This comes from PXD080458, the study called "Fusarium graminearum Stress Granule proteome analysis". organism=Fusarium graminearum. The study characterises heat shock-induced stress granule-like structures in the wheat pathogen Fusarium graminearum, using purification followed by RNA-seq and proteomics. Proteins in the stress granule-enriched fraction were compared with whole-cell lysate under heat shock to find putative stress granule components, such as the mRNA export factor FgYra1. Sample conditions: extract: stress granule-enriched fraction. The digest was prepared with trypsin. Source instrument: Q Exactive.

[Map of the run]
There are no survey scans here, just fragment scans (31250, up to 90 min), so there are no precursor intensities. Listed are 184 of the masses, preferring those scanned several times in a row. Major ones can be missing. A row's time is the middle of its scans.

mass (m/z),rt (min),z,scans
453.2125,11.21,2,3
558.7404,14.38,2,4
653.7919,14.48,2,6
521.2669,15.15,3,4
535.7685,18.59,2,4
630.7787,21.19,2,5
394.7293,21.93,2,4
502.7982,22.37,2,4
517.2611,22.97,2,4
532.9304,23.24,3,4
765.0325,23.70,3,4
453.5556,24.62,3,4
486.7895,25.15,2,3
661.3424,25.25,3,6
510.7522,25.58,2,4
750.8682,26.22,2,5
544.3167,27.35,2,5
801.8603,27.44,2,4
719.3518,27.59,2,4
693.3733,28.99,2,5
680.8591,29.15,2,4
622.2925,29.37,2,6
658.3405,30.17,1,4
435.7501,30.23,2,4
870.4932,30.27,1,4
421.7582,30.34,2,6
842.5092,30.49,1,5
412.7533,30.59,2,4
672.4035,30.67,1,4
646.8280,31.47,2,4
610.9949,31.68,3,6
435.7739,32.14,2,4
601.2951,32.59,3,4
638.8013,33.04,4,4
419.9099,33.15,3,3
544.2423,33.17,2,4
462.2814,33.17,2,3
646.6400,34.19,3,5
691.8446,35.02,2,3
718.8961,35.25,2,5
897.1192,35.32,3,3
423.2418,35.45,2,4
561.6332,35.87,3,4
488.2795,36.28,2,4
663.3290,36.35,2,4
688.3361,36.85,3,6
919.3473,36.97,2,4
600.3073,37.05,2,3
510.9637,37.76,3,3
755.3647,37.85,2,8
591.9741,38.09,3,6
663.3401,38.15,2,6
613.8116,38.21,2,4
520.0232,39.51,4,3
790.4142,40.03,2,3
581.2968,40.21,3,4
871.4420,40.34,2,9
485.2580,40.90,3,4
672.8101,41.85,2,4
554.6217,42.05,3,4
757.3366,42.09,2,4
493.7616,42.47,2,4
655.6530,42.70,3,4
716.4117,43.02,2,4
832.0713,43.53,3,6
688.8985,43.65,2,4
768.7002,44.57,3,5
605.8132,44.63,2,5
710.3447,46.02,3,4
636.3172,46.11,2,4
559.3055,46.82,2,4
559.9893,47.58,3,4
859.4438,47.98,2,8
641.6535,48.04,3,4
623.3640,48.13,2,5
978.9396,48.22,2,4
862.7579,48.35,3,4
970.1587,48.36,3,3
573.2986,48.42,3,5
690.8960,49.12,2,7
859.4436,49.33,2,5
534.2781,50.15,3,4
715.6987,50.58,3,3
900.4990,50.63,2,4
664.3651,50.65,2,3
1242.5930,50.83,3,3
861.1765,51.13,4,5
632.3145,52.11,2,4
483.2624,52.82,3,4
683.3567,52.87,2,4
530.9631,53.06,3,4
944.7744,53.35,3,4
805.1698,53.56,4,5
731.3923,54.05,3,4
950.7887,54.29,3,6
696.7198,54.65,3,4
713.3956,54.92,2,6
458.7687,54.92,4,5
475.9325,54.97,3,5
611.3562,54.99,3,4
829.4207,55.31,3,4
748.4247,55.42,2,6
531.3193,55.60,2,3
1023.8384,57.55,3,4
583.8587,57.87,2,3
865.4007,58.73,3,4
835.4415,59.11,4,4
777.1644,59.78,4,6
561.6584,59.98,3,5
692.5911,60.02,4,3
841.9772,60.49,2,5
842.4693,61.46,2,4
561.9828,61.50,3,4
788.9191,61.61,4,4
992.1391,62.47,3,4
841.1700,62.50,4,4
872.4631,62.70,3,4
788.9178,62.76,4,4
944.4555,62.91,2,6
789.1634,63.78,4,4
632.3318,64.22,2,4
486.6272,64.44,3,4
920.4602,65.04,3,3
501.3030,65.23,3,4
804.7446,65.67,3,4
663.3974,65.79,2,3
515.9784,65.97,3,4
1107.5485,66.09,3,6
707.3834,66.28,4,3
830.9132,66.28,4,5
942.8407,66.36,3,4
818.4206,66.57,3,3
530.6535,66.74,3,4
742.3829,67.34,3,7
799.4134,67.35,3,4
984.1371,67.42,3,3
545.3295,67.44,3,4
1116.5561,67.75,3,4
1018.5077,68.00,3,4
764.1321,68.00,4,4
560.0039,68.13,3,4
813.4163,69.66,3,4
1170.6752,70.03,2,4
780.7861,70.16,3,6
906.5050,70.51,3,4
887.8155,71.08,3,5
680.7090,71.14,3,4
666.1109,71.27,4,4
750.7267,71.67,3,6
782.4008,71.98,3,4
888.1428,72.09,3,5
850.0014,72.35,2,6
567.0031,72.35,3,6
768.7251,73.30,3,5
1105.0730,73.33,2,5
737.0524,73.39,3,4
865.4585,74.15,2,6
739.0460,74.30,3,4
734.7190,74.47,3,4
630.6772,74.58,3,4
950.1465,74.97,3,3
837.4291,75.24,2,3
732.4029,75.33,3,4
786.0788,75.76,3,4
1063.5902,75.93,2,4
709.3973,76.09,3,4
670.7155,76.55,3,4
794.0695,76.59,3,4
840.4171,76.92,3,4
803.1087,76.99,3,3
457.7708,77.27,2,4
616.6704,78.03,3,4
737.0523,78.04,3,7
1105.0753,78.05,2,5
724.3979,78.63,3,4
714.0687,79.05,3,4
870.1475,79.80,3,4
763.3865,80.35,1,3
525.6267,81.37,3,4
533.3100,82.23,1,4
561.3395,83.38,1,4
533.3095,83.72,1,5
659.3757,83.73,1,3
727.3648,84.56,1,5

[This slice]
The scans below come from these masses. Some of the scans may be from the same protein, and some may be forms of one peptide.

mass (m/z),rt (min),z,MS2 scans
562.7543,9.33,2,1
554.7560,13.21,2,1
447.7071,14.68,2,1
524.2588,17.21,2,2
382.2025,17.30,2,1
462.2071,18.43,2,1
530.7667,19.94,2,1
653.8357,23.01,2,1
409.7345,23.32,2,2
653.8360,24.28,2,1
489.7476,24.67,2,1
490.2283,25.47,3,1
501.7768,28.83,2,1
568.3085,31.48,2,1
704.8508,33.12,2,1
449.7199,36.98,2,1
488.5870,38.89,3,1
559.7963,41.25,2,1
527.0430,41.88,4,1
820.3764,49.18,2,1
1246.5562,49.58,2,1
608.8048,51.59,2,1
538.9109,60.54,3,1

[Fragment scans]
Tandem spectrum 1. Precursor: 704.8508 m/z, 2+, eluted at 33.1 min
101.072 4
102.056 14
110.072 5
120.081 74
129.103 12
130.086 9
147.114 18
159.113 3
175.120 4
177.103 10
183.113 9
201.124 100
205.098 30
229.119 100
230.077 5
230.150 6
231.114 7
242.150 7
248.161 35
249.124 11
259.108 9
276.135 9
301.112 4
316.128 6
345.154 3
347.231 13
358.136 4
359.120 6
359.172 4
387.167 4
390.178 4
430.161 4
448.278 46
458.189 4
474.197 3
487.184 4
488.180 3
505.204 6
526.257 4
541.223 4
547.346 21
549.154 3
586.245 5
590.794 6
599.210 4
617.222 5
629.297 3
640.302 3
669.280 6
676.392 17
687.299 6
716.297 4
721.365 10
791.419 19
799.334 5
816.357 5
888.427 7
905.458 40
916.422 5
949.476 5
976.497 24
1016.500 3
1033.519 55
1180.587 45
Labelled peaks:
ion	m/z
immonium E	102.056
immonium F	120.081
y_1-H2O	129.103
y_1-NH3	130.086
y_1	147.114
internal FG-CO	177.103
a_2	201.124
internal FG	205.098
b_2	229.119
internal ND	230.077
y_2-H2O	230.150
y_2	248.161
internal FGA	276.135
y_3	347.231
internal GAND	358.136
internal NDE	359.120
internal FGAN	390.178
internal ANDE	430.161
y_4	448.278
internal NDEV	458.189
y_5	547.346
y_11(2+)	590.794
y_6	676.392
b_7-NH3	716.297
y_7	791.419
y_8-NH3	888.427
y_8	905.458
y_9	976.497
y_10-NH3	1016.500
y_10	1033.519
y_11	1180.587
Candidate: VEFGANDEVTVTK (99%)

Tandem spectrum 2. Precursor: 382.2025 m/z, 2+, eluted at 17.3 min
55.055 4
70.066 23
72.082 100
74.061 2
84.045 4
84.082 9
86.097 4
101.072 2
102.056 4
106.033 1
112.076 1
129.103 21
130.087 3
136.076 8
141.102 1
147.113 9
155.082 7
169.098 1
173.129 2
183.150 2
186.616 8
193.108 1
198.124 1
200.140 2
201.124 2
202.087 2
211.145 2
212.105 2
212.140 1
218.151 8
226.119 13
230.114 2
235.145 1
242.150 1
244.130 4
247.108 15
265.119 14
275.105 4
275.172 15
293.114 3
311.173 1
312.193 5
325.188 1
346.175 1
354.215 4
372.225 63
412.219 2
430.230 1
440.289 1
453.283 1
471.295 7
Labelled peaks:
ion	m/z
immonium P	70.066
immonium V	72.082
immonium E-H2O	84.045
immonium K-NH3	84.082
a_1	102.056
y_1-H2O	129.103
y_1-NH3	130.087
immonium Y	136.076
y_1	147.113
internal PG	155.082
y_4(2+)	186.616
y_2-H2O	200.140
y_2-NH3	201.124
y_2	218.151
internal PGA	226.119
a_2	265.119
b_2-H2O	275.105
y_3	275.172
b_2	293.114
internal VPGA	325.188
y_4-H2O	354.215
y_4	372.225
y_5	471.295
Candidate: EYVPGAK (99%)

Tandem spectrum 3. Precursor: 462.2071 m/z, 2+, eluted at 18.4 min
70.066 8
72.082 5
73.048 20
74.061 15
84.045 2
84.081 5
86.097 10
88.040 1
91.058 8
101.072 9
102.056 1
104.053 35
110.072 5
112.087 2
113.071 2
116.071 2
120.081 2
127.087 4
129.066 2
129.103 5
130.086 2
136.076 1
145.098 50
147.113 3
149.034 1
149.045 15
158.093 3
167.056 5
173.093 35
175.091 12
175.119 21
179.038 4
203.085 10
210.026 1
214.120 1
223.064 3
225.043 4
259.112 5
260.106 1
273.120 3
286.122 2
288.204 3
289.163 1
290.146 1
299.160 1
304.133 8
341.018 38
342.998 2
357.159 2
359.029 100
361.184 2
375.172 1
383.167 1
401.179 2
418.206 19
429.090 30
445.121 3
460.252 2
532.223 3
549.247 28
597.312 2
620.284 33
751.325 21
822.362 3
Labelled peaks:
ion	m/z
a_1	74.061
immonium D	88.040
internal GA-CO	101.072
immonium M	104.053
immonium R-NH3	112.087
internal GA	129.066
a_2	145.098
y_1-NH3	158.093
b_2	173.093
internal AM-CO	175.091
y_1	175.119
internal AM	203.085
internal AMG	260.106
y_2-NH3	273.120
b_3-H2O	286.122
y_2	290.146
b_3	304.133
b_4-H2O	357.159
y_3	361.184
b_4	375.172
y_4-NH3	401.179
y_4	418.206
y_5-NH3	532.223
y_5	549.247
y_6	620.284
y_7	751.325
y_8	822.362
Candidate: TAMAMGADR (99%)

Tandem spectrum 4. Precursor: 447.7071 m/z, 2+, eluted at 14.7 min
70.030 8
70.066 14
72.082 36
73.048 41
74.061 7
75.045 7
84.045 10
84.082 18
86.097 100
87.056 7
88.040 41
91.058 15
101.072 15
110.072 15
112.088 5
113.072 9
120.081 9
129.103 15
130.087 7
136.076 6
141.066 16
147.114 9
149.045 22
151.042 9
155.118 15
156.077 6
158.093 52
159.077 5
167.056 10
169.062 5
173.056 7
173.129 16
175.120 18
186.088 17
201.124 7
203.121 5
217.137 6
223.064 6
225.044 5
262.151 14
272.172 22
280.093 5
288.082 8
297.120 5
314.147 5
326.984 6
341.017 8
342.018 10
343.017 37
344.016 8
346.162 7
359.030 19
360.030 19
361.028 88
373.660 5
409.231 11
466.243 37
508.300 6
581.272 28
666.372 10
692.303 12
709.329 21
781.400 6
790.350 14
Labelled peaks:
ion	m/z
immonium Q-NH3	84.045
a_1	87.056
immonium D	88.040
immonium Q	101.072
immonium R-NH3	112.088
immonium F	120.081
a_2	158.093
b_2-NH3	169.062
y_1	175.120
b_2	186.088
y_2	262.151
b_3-NH3	297.120
b_3	314.147
y_6-H2O(2+)	346.162
y_4	466.243
y_5	581.272
y_6-NH3	692.303
y_6	709.329
Candidate: NAQDGFSR (99%)

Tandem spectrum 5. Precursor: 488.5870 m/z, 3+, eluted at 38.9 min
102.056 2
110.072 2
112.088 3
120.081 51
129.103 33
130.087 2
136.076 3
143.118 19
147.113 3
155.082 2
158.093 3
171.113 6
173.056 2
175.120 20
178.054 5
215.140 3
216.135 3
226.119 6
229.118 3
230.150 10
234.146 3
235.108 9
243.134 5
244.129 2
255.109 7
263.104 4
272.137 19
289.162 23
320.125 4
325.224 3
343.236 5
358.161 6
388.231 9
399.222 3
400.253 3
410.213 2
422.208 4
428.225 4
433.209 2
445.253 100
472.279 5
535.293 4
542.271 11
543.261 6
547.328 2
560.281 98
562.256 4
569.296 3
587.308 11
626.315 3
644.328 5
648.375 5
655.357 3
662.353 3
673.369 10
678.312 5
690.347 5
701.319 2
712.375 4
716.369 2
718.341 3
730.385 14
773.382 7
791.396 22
Labelled peaks:
ion	m/z
immonium E	102.056
immonium R-NH3	112.088
immonium F	120.081
internal GL-CO	143.118
y_1-NH3	158.093
internal GL	171.113
internal DG	173.056
y_1	175.120
internal LE-CO	215.140
internal LD	229.118
b_2	230.150
internal DF-CO	235.108
internal LE	243.134
internal DF	263.104
y_2-NH3	272.137
y_2	289.162
internal DFG	320.125
b_3-H2O	325.224
b_3	343.236
internal LED	358.161
y_3	388.231
y_4-NH3	428.225
internal DFGL	433.209
y_4	445.253
b_4	472.279
y_5-H2O	542.271
y_5-NH3	543.261
y_5	560.281
b_5-H2O	569.296
b_5	587.308
y_6-H2O	655.357
y_6	673.369
y_7-H2O	712.375
b_6-H2O	716.369
y_7	730.385
b_7-H2O	773.382
b_7	791.396
Candidate: TKLEDFGLDGVNR (99%)

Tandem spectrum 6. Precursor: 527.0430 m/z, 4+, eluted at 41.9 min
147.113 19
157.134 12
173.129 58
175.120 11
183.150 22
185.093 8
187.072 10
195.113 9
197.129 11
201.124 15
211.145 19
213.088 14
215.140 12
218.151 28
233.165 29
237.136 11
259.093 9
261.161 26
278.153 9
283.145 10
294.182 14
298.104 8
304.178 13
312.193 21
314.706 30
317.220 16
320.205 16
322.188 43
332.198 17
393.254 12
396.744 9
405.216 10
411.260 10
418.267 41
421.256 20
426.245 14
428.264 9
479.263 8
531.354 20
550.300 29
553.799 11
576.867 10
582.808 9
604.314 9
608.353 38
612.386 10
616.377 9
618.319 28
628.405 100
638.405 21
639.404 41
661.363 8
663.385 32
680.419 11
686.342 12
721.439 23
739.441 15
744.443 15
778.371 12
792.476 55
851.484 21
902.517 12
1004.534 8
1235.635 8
Labelled peaks:
ion	m/z
y_1	147.113
a_2	157.134
internal PL-CO	183.150
internal EG	187.072
internal LT-H2O	197.129
y_2-NH3	201.124
internal PL	211.145
internal LT	215.140
y_2	218.151
internal HV	237.136
internal EE	259.093
internal PLT-H2O	294.182
b_3-H2O	304.178
internal PLT	312.193
y_6(2+)	314.706
y_3	317.220
b_3	322.188
b_6(2+)	332.198
internal PLTV	411.260
y_4	418.267
b_4	421.256
internal IHVE	479.263
y_5	531.354
b_5	550.300
b_10(2+)	553.799
b_11(2+)	618.319
y_6	628.405
b_6	663.385
y_7-H2O	739.441
b_8-H2O	902.517
b_11	1235.635
Candidate: AIHVELKEGEEIEPLTVAK (99%)

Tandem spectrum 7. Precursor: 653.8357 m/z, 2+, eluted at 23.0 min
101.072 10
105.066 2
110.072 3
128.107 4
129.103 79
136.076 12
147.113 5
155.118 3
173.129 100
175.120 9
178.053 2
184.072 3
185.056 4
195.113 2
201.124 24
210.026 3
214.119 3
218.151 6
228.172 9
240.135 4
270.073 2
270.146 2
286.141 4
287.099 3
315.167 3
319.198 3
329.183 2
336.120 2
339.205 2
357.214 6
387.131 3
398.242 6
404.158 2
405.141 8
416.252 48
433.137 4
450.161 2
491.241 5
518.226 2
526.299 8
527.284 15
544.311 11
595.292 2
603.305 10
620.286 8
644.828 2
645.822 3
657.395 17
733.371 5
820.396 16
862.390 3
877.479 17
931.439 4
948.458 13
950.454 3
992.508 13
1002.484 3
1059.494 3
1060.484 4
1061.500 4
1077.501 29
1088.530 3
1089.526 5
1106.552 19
Labelled peaks:
ion	m/z
immonium Q	101.072
y_1-H2O	129.103
immonium Y	136.076
y_1	147.113
a_2	173.129
b_2	201.124
internal VN	214.119
y_2	218.151
internal PTA	270.146
internal NDG	287.099
b_3	315.167
y_3	319.198
internal DGY	336.120
internal IQP	339.205
y_4-H2O	398.242
y_4	416.252
internal NDGY	450.161
y_5-H2O	526.299
y_5-NH3	527.284
y_5	544.311
precursor-H2O(2+)	644.828
y_6	657.395
y_8	877.479
y_9	992.508
y_10-H2O	1088.530
b_10	1089.526
y_10	1106.552
Candidate: TVNDGYIQPTAK (99%)

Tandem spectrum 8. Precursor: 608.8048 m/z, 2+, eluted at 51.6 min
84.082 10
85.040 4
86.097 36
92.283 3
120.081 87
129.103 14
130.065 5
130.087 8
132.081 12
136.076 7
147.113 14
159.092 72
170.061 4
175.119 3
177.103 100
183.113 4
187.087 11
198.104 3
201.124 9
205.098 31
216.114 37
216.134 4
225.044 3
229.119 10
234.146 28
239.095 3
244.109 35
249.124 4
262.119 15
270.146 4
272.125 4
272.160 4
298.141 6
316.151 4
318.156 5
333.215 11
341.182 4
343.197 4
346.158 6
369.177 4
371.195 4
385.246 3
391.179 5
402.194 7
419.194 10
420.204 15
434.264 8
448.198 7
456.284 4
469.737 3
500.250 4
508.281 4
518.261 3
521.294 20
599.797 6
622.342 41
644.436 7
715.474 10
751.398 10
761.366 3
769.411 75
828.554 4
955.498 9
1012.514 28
Labelled peaks:
ion	m/z
immonium K-NH3	84.082
immonium F	120.081
y_1-H2O	129.103
y_1-NH3	130.087
y_1	147.113
immonium W	159.092
a_2	177.103
internal TV-H2O	183.113
b_2-H2O	187.087
internal TV	201.124
b_2	205.098
y_2-H2O	216.134
y_2	234.146
b_3-H2O	244.109
internal FT	249.124
b_3	262.119
y_3	333.215
internal FGW	391.179
a_4	420.204
y_4	434.264
b_4	448.198
y_8-NH3(2+)	469.737
y_5	521.294
precursor-H2O(2+)	599.797
y_6	622.342
y_7-H2O	751.398
y_7	769.411
y_8	955.498
y_9	1012.514
Candidate: GFGWFTSTVSK (99%)

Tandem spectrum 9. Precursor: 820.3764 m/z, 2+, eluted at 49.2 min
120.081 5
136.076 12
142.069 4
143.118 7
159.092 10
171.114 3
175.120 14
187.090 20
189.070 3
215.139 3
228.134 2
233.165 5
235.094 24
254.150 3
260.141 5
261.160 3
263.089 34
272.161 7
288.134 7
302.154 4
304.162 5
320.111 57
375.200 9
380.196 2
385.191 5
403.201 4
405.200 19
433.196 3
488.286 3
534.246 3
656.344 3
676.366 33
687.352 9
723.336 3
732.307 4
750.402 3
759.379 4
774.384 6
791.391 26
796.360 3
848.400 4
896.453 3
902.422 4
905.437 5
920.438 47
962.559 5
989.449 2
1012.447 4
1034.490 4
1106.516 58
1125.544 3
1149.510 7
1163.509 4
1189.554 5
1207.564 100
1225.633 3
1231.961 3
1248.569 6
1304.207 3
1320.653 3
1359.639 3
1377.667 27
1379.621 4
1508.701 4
Labelled peaks:
ion	m/z
internal GI-CO	143.118
immonium W	159.092
internal GI	171.114
y_1	175.120
internal MG	189.070
internal IT	215.139
a_2	235.094
internal GIT-H2O	254.150
internal TW-CO	260.141
b_2	263.089
internal GIT	272.161
internal TW	288.134
internal MGI	302.154
y_2	304.162
b_3	320.111
y_3	375.200
internal MGIT	403.201
a_4	405.200
b_4	433.196
y_4	488.286
b_5	534.246
y_6	676.366
y_7	791.391
y_8-H2O	902.422
y_8	920.438
y_9	1106.516
y_10-H2O	1189.554
y_10	1207.564
y_11	1320.653
y_12	1377.667
y_13	1508.701
Candidate: MMGITWEDSTIAER (99%)

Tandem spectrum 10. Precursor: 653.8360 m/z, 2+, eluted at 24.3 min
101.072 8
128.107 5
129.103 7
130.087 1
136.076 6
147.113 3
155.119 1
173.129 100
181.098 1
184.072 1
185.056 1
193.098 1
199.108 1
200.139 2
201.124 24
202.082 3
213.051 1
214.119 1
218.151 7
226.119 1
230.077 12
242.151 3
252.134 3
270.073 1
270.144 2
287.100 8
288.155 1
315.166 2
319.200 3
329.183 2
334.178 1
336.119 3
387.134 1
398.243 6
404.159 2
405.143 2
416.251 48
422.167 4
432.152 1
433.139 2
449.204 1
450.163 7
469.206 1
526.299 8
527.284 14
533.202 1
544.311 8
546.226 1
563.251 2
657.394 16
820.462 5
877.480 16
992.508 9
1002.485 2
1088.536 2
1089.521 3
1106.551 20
Same precursor as scan 7. Recurring here: that scan's y_2, y_3, y_4, y_5, y_6, y_8, y_9 and y_10.
Labelled peaks:
ion	m/z
immonium Q	101.072
y_1-H2O	129.103
y_1-NH3	130.087
immonium Y	136.076
y_1	147.113
a_2	173.129
internal PT-H2O	181.098
internal PT	199.108
y_2-H2O	200.139
b_2	201.124
internal ND-CO	202.082
internal VN	214.119
y_2	218.151
internal QP	226.119
internal ND	230.077
internal IQ	242.151
internal PTA-H2O	252.134
internal PTA	270.144
internal NDG	287.100
b_3	315.166
y_3	319.200
internal GYI	334.178
internal DGY	336.119
y_4-H2O	398.243
y_4	416.251
internal DGYI	449.204
internal NDGY	450.163
b_5-H2O	469.206
y_5-H2O	526.299
y_5-NH3	527.284
y_5	544.311
y_6	657.394
y_7	820.462
y_8	877.480
y_9	992.508
y_10-H2O	1088.536
b_10	1089.521
y_10	1106.551
Candidate: TVNDGYIQPTAK (99%)

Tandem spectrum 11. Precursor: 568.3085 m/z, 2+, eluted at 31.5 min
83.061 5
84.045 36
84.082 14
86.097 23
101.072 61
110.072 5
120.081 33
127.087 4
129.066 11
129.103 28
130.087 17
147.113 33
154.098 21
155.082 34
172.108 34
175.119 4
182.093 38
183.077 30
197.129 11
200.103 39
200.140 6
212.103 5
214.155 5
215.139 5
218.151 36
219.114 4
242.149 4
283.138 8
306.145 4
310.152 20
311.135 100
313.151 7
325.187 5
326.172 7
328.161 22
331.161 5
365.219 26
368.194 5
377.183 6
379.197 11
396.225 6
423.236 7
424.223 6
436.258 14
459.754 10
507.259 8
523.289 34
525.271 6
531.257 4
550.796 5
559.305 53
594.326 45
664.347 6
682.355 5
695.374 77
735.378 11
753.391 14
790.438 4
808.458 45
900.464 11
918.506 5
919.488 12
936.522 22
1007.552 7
Labelled peaks:
ion	m/z
immonium Q-NH3	84.045
immonium K-NH3	84.082
immonium L/I	86.097
a_1	101.072
immonium F	120.081
y_1-H2O	129.103
y_1-NH3	130.087
y_1	147.113
a_2	172.108
b_2-H2O	182.093
b_2-NH3	183.077
internal LT-H2O	197.129
b_2	200.103
y_2-H2O	200.140
internal QL-CO	214.155
internal LT	215.139
y_2	218.151
internal AF	219.114
internal QL	242.149
internal SAF	306.145
b_3-H2O	310.152
b_3-NH3	311.135
b_3	328.161
internal TASA	331.161
y_3	365.219
internal ASAF	377.183
b_4-H2O	423.236
b_4-NH3	424.223
y_4	436.258
y_9-H2O(2+)	459.754
y_5	523.289
b_5-NH3	525.271
precursor-H2O(2+)	559.305
y_6	594.326
b_7-H2O	682.355
y_7	695.374
b_8-H2O	753.391
y_8	808.458
b_9-H2O	900.464
y_9-H2O	918.506
y_9-NH3	919.488
y_9	936.522
y_10	1007.552
Candidate: QAQLTASAFAK (99%)

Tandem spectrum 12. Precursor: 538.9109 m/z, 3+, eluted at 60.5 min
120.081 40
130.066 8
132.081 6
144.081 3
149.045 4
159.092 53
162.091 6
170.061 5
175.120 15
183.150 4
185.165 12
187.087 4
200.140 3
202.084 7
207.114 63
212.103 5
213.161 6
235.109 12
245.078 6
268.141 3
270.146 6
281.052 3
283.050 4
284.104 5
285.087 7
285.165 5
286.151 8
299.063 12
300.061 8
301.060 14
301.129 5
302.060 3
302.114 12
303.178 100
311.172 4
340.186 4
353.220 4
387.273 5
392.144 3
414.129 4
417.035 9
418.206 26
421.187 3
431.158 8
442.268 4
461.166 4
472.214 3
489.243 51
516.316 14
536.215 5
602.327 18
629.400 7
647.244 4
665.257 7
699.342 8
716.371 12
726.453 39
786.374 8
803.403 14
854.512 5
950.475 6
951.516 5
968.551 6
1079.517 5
Labelled peaks:
ion	m/z
immonium F	120.081
immonium W	159.092
y_1	175.120
internal SN	202.084
a_2	207.114
b_2	235.109
internal DE	245.078
y_2-H2O	285.165
y_2-NH3	286.151
internal WD	302.114
y_2	303.178
internal DEF	392.144
y_3	418.206
b_3	421.187
internal WDE	431.158
y_4-NH3	472.214
y_4	489.243
b_4	536.215
y_5	602.327
b_5-H2O	647.244
b_5	665.257
y_6-NH3	699.342
y_6	716.371
y_7-NH3	786.374
y_7	803.403
y_8	950.475
y_9	1079.517
Candidate: SFWDEFSNLADQR (99%)

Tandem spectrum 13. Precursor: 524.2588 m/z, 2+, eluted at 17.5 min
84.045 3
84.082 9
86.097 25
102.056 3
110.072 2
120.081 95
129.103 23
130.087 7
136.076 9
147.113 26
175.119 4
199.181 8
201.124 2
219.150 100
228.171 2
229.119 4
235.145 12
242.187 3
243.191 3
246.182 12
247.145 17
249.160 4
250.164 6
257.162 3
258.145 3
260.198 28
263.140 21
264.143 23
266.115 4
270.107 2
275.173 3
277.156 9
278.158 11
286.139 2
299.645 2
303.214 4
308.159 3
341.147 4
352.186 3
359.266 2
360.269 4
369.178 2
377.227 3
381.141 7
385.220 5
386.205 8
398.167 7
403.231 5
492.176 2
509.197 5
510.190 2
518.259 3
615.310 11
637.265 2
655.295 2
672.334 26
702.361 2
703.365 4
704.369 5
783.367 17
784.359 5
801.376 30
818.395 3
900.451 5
Labelled peaks:
ion	m/z
immonium E-H2O	84.045
immonium K-NH3	84.082
immonium E	102.056
immonium F	120.081
y_1-H2O	129.103
y_1-NH3	130.087
y_1	147.113
internal VE-CO	201.124
a_2	219.150
internal VE	229.119
b_2	247.145
y_2-H2O	257.162
y_2-NH3	258.145
internal GPD	270.107
y_2	275.173
internal VEG	286.139
y_5-NH3(2+)	299.645
y_5(2+)	308.159
internal PDQ	341.147
y_3-H2O	385.220
y_3-NH3	386.205
internal GPDQ	398.167
y_3	403.231
y_4	518.259
y_5	615.310
y_6	672.334
y_7-H2O	783.367
y_7	801.376
y_8	900.451
Candidate: FVEGPDQQK (99%)

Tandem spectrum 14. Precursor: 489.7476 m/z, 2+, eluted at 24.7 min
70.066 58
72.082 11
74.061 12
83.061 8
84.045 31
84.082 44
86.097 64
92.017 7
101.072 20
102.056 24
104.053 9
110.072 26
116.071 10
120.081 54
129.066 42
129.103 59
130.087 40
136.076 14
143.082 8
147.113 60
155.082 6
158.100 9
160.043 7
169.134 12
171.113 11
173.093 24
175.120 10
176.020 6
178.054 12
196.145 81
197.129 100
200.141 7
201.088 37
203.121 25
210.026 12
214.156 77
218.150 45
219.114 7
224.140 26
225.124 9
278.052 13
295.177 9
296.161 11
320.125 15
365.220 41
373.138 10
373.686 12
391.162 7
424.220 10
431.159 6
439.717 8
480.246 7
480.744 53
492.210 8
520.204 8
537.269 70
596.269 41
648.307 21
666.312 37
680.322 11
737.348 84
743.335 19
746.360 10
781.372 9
Labelled peaks:
ion	m/z
immonium E-H2O	84.045
immonium K-NH3	84.082
immonium L/I	86.097
a_1	101.072
immonium E	102.056
immonium F	120.081
y_1-H2O	129.103
y_1-NH3	130.087
y_1	147.113
internal AE-CO	173.093
y_2-H2O	200.141
internal AE	201.088
a_2	214.156
y_2	218.150
internal FA	219.114
b_2-H2O	224.140
b_2-NH3	225.124
b_3-H2O	295.177
b_3-NH3	296.161
internal GDF	320.125
y_3	365.220
internal AEGD	373.138
internal GDFA	391.162
b_4-H2O	424.220
y_4	480.246
precursor-H2O(2+)	480.744
y_5	537.269
b_6-H2O	596.269
y_6-H2O	648.307
y_6	666.312
y_7	737.348
b_7-H2O	743.335
Candidate: QIAEGDFAK (99%)

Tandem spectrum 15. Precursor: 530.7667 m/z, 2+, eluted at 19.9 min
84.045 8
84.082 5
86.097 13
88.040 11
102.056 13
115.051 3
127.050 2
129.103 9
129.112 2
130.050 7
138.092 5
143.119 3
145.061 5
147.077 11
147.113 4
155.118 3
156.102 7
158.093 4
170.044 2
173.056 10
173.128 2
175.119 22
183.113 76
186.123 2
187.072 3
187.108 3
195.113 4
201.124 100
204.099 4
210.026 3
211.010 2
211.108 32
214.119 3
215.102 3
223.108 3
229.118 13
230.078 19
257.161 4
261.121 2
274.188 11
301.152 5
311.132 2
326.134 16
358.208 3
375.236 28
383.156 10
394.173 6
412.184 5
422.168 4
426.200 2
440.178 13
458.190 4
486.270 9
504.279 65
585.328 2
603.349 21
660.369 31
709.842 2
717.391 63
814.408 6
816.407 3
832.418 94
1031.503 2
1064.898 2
Labelled peaks:
ion	m/z
immonium E-H2O	84.045
immonium D	88.040
a_1	102.056
internal GG	115.051
internal DG-CO	145.061
y_1-NH3	158.093
internal DG	173.056
y_1	175.119
internal VD-CO	187.108
a_2	201.124
b_2-H2O	211.108
internal GGV	214.119
internal VD	215.102
b_2	229.118
internal DGG	230.078
y_2-NH3	257.161
y_2	274.188
b_3-H2O	326.134
y_3-NH3	358.208
y_3	375.236
b_4-H2O	383.156
b_5-H2O	440.178
b_5	458.190
y_4-H2O	486.270
y_4	504.279
y_5	603.349
y_6	660.369
y_7	717.391
y_8-H2O	814.408
y_8	832.418
Candidate: EVDGGVETVR (99%)

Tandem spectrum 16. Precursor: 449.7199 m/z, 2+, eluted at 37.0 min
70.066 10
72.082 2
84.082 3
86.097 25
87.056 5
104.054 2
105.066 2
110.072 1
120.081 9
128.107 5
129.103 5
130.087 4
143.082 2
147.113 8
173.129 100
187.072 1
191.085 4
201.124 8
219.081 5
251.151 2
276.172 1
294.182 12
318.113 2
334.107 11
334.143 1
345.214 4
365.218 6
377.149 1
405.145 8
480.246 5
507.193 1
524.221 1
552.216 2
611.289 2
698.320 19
Labelled peaks:
ion	m/z
immonium K-NH3	84.082
immonium L/I	86.097
immonium M	104.054
immonium F	120.081
y_1-H2O	129.103
y_1-NH3	130.087
y_1	147.113
a_2	173.129
internal DA	187.072
internal SM-CO	191.085
b_2	201.124
internal SM	219.081
y_2-H2O	276.172
y_2	294.182
internal MDA	318.113
internal SMD	334.107
internal DAF	334.143
y_3	365.218
internal SMDA	405.145
y_4	480.246
y_5	611.289
y_6	698.320
Candidate: SISMDAFK (99%)

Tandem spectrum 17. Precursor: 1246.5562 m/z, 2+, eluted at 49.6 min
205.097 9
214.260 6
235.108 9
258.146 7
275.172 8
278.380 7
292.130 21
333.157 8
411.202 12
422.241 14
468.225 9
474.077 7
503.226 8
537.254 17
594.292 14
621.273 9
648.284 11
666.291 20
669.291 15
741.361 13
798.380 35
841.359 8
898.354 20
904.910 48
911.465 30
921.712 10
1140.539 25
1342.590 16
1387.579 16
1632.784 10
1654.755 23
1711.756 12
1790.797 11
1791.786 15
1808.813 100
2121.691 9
Labelled peaks:
ion	m/z
internal GF	205.097
b_2	235.108
y_2-NH3	258.146
y_2	275.172
b_3	292.130
internal AGFG	333.157
y_3	422.241
y_5	594.292
b_7-H2O	666.291
y_6	741.361
y_7	798.380
y_17(2+)	904.910
y_8	911.465
y_10	1140.539
y_12	1342.590
y_15	1654.755
y_16	1711.756
y_17-H2O	1790.797
y_17-NH3	1791.786
y_17	1808.813
Candidate: YAGFGSTPGPSQSDNDLGFGDFQK (99%)

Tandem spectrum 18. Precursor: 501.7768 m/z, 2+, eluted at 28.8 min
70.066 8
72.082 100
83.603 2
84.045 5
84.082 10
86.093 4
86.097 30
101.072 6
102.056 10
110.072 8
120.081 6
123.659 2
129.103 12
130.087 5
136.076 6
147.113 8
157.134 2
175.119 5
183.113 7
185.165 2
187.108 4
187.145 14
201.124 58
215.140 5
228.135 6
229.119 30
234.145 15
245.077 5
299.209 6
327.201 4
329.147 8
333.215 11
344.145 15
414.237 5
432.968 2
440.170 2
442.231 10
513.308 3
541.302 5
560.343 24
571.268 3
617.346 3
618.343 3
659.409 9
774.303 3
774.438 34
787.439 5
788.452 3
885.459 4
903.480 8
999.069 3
Labelled peaks:
ion	m/z
immonium V	72.082
immonium E-H2O	84.045
immonium K-NH3	84.082
immonium L/I	86.097
immonium E	102.056
y_1-H2O	129.103
y_1-NH3	130.087
y_1	147.113
internal VS	187.108
a_2	201.124
internal GGL	228.135
b_2	229.119
y_2	234.145
internal ED	245.077
internal VGGL	327.201
internal DVGG	329.147
y_3	333.215
b_3	344.145
y_6	560.343
y_7	659.409
y_8	774.438
y_9	903.480
Candidate: VEDVGGLVSK (99%)

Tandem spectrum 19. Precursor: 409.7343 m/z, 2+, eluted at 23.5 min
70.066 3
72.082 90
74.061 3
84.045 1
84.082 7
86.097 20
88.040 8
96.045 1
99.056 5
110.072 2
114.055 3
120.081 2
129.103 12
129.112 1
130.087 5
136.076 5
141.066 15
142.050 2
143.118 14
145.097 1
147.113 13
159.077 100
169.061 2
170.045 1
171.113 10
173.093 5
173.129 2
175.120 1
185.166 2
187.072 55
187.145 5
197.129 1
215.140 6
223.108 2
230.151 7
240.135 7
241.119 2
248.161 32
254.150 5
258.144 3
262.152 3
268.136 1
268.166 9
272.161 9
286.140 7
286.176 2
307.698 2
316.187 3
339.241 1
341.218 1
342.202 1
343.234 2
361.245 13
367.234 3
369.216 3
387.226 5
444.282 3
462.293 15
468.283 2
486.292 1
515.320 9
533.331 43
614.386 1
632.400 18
Labelled peaks:
ion	m/z
immonium V	72.082
immonium T	74.061
immonium K-NH3	84.082
immonium L/I	86.097
a_1	88.040
y_1-H2O	129.103
y_1-NH3	130.087
internal AV-CO	143.118
internal AT-CO	145.097
y_1	147.113
a_2	159.077
b_2-H2O	169.061
internal AV	171.113
internal AT	173.093
b_2	187.072
internal TL-CO	187.145
internal TL-H2O	197.129
internal TL	215.140
y_2-H2O	230.151
y_2	248.161
internal VAT-H2O	254.150
a_3	258.144
internal ATL-H2O	268.166
internal VAT	272.161
b_3	286.140
internal ATL	286.176
y_6-H2O(2+)	307.698
internal TLT	316.187
y_3-H2O	343.234
y_3	361.245
internal ATLT	387.226
y_4-H2O	444.282
y_4	462.293
y_5-H2O	515.320
y_5	533.331
y_6-H2O	614.386
y_6	632.400
Candidate: DAVATLTK (99%)

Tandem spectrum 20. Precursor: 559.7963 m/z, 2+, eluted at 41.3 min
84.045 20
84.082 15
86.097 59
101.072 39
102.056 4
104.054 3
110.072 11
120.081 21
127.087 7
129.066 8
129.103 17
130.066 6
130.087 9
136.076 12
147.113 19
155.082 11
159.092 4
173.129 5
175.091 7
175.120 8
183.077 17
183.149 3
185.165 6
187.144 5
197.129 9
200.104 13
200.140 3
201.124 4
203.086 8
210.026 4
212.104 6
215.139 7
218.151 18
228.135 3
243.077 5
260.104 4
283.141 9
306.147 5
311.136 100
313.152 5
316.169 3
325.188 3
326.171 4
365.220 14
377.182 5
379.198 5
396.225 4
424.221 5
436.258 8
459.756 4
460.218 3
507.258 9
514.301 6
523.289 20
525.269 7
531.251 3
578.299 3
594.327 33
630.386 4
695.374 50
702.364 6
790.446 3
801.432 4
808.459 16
Relative to scan 11, this peptide measures about 17.02 Da lighter. Recurring here: scan 11's y_1, y_2, y_3, y_4, y_5, y_6, y_7 and y_8. Moved by the same mass: that scan's b_2 to 183.077, b_3 to 311.136.
Labelled peaks:
ion	m/z
a_1	84.045
immonium K-NH3	84.082
immonium L/I	86.097
immonium Q	101.072
immonium F	120.081
y_1-H2O	129.103
y_1-NH3	130.087
y_1	147.113
a_2	155.082
b_2	183.077
internal LT-CO	187.144
internal LT-H2O	197.129
internal AQ	200.104
y_2-H2O	200.140
y_2-NH3	201.124
internal LT	215.139
y_2	218.151
a_3	283.141
internal SAF	306.147
b_3	311.136
y_3	365.220
internal ASAF	377.182
a_4	396.225
b_4	424.221
y_4	436.258
y_9-H2O(2+)	459.756
b_5-H2O	507.258
y_5	523.289
b_5	525.269
b_6-H2O	578.299
y_6	594.327
y_7	695.374
y_8-H2O	790.446
y_8	808.459
Candidate: (pyro)-QAQLTASAFAK (99%)
Another precursor seems to contribute: AMIVGMPNVGK, 2+, precursor 558.80. Ions: b_2 203.086, b_3 316.169, y_5 514.301, y_7 702.364, y_8 801.432

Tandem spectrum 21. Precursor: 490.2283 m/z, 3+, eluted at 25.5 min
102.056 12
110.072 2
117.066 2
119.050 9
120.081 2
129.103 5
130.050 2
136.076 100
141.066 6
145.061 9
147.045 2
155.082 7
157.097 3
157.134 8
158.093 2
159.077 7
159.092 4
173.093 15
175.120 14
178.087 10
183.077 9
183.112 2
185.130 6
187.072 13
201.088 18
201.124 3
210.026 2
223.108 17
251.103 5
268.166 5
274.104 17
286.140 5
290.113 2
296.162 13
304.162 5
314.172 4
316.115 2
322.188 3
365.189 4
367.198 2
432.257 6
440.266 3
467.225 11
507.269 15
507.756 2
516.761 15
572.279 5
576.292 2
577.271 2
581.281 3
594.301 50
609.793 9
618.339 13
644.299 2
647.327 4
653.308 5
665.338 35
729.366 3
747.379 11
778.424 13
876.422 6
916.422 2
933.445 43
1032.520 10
Labelled peaks:
ion	m/z
immonium E	102.056
internal SG-CO	117.066
internal VG-CO	129.103
immonium Y	136.076
internal SG	145.061
internal VG	157.097
y_1-NH3	158.093
internal GE-CO	159.077
immonium W	159.092
y_1	175.120
internal GE	187.072
a_2	223.108
b_2	251.103
internal SGE	274.104
internal GEV	286.140
b_3-H2O	290.113
y_2	304.162
internal GEE	316.115
y_5-H2O(2+)	365.189
y_3	432.257
y_7(2+)	467.225
y_8-H2O(2+)	507.756
y_8(2+)	516.761
y_9-H2O(2+)	572.279
y_9(2+)	581.281
y_10(2+)	609.793
y_4	618.339
y_11-H2O(2+)	644.299
y_11(2+)	653.308
y_5-H2O	729.366
y_5	747.379
y_6	876.422
y_7-NH3	916.422
y_7	933.445
y_8	1032.520
Candidate: YSGEVGEEWKER (99%)

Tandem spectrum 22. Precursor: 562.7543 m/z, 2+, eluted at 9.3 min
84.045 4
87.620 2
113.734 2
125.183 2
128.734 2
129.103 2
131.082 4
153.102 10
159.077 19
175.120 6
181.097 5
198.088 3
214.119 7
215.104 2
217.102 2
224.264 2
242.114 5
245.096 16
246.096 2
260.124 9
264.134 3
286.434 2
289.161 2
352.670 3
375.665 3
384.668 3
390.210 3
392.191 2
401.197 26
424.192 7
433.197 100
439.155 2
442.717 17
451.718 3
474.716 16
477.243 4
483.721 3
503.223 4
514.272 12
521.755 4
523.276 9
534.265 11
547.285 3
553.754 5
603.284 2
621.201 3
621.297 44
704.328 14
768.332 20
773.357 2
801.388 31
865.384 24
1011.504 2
Labelled peaks:
ion	m/z
a_2	131.082
b_2	159.077
y_1	175.120
internal PM(ox)-CO	217.102
b_3-H2O	242.114
internal PM(ox)	245.096
b_3	260.124
y_2	289.161
y_7-CH4SO(2+)	352.670
y_7-H2O(2+)	375.665
y_7(2+)	384.668
y_3	390.210
y_8-CH4SO(2+)	401.197
y_8-H2O(2+)	424.192
y_8(2+)	433.197
y_9-CH4SO(2+)	451.718
y_9-H2O(2+)	474.716
y_4	477.243
y_9(2+)	483.721
y_10-H2O(2+)	503.223
y_5	534.265
precursor-H2O(2+)	553.754
y_6-H2O	603.284
y_6	621.297
y_7	768.332
y_8-CH4SO	801.388
y_8	865.384
Candidate: TGTPM(ox)SGSTNR (99%)

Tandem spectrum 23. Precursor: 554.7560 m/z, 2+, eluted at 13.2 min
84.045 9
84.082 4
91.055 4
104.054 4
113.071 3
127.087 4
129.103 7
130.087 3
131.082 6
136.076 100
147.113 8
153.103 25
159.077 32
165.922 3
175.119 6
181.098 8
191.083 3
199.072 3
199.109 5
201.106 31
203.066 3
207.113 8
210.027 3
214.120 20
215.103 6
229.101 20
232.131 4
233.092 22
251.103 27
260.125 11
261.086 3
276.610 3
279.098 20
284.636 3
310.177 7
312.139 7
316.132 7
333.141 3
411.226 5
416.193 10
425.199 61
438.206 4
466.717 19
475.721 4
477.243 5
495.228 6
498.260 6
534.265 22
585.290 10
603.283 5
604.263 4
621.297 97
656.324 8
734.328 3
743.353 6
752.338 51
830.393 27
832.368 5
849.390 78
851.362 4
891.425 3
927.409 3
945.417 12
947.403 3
Compared with scan 22, this peptide measures about 16.00 Da lighter. Shared peaks include scan 22's b_2, b_3, y_1, y_4, y_5 and y_6. Moved by the same mass, divided by the ion's charge: scan 22's y_7 to 752.338, y_8 to 849.390, y_8(2+) to 425.199, y_9(2+) to 475.721.
Labelled peaks:
ion	m/z
immonium M	104.054
a_2	131.082
b_2	159.077
y_1	175.119
internal TP-H2O	181.098
internal TP	199.109
internal PM-CO	201.106
internal PM	229.101
a_3	232.131
b_3	260.125
internal PMS	316.132
internal SGST	333.141
y_8-H2O(2+)	416.193
y_8(2+)	425.199
y_9-H2O(2+)	466.717
y_9(2+)	475.721
y_4	477.243
y_10-H2O(2+)	495.228
y_5	534.265
y_6-H2O	603.283
y_6	621.297
y_7-H2O	734.328
y_7	752.338
y_8-NH3	832.368
y_8	849.390
Candidate: TGTPMSGSTNR (99%)

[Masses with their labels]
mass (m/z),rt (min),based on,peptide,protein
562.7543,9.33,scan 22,TGTPM(ox)SGSTNR,Probable electron transfer flavoprotein subunit beta (A0A9N8WVR3)
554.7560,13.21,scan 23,TGTPMSGSTNR,Probable electron transfer flavoprotein subunit beta (A0A9N8WVR3)
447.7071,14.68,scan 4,NAQDGFSR,Probable electron transfer flavoprotein subunit beta (A0A9N8WVR3)
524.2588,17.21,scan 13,FVEGPDQQK,Probable electron transfer flavoprotein subunit beta (A0A9N8WVR3)
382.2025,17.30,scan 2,EYVPGAK,Probable electron transfer flavoprotein subunit beta (A0A9N8WVR3)
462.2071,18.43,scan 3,TAMAMGADR,Probable electron transfer flavoprotein subunit beta (A0A9N8WVR3)
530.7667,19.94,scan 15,EVDGGVETVR,Probable electron transfer flavoprotein subunit beta (A0A9N8WVR3)
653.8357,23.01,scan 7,TVNDGYIQPTAK,Probable electron transfer flavoprotein subunit beta (A0A9N8WVR3)
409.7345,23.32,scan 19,DAVATLTK,Probable electron transfer flavoprotein subunit beta (A0A9N8WVR3)
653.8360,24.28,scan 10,TVNDGYIQPTAK,Probable electron transfer flavoprotein subunit beta (A0A9N8WVR3)
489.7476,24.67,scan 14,QIAEGDFAK,Probable electron transfer flavoprotein subunit beta (A0A9N8WVR3)
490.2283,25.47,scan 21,YSGEVGEEWKER,Probable electron transfer flavoprotein subunit beta (A0A9N8WVR3)
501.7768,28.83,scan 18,VEDVGGLVSK,Probable electron transfer flavoprotein subunit beta (A0A9N8WVR3)
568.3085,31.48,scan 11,QAQLTASAFAK,Probable electron transfer flavoprotein subunit beta (A0A9N8WVR3)
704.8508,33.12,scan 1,VEFGANDEVTVTK,Probable electron transfer flavoprotein subunit beta (A0A9N8WVR3)
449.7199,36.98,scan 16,SISMDAFK,Probable electron transfer flavoprotein subunit beta (A0A9N8WVR3)
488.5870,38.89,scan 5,TKLEDFGLDGVNR,Probable electron transfer flavoprotein subunit beta (A0A9N8WVR3)
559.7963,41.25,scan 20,(pyro)-QAQLTASAFAK,Probable electron transfer flavoprotein subunit beta (A0A9N8WVR3)
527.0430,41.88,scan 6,AIHVELKEGEEIEPLTVAK,Probable electron transfer flavoprotein subunit beta (A0A9N8WVR3)
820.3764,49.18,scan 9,MMGITWEDSTIAER,Probable electron transfer flavoprotein subunit beta (A0A9N8WVR3)
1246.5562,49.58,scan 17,YAGFGSTPGPSQSDNDLGFGDFQK,Probable electron transfer flavoprotein subunit beta (A0A9N8WVR3)
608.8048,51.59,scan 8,GFGWFTSTVSK,Probable electron transfer flavoprotein subunit beta (A0A9N8WVR3)
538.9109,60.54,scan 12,SFWDEFSNLADQR,Probable electron transfer flavoprotein subunit beta (A0A9N8WVR3)

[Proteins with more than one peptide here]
- Scans 1, 2, 3, 4, 5, 6, 7, 8, 9, 10, 11, 12, 13, 14, 15, 16, 17, 18, 19, 20, 21, 22 and 23: 20 peptides of Probable electron transfer flavoprotein subunit beta (MDCFG202_LOCUS369321, A0A9N8WVR3, Gibberella zeae). These scans cover residues 102-109, 136-161, 170-176, 189-199, 239-281, 285-316, 324-340, 352-364, 544-571, 618-640, 675-687 and 705-714 of its 721 residues.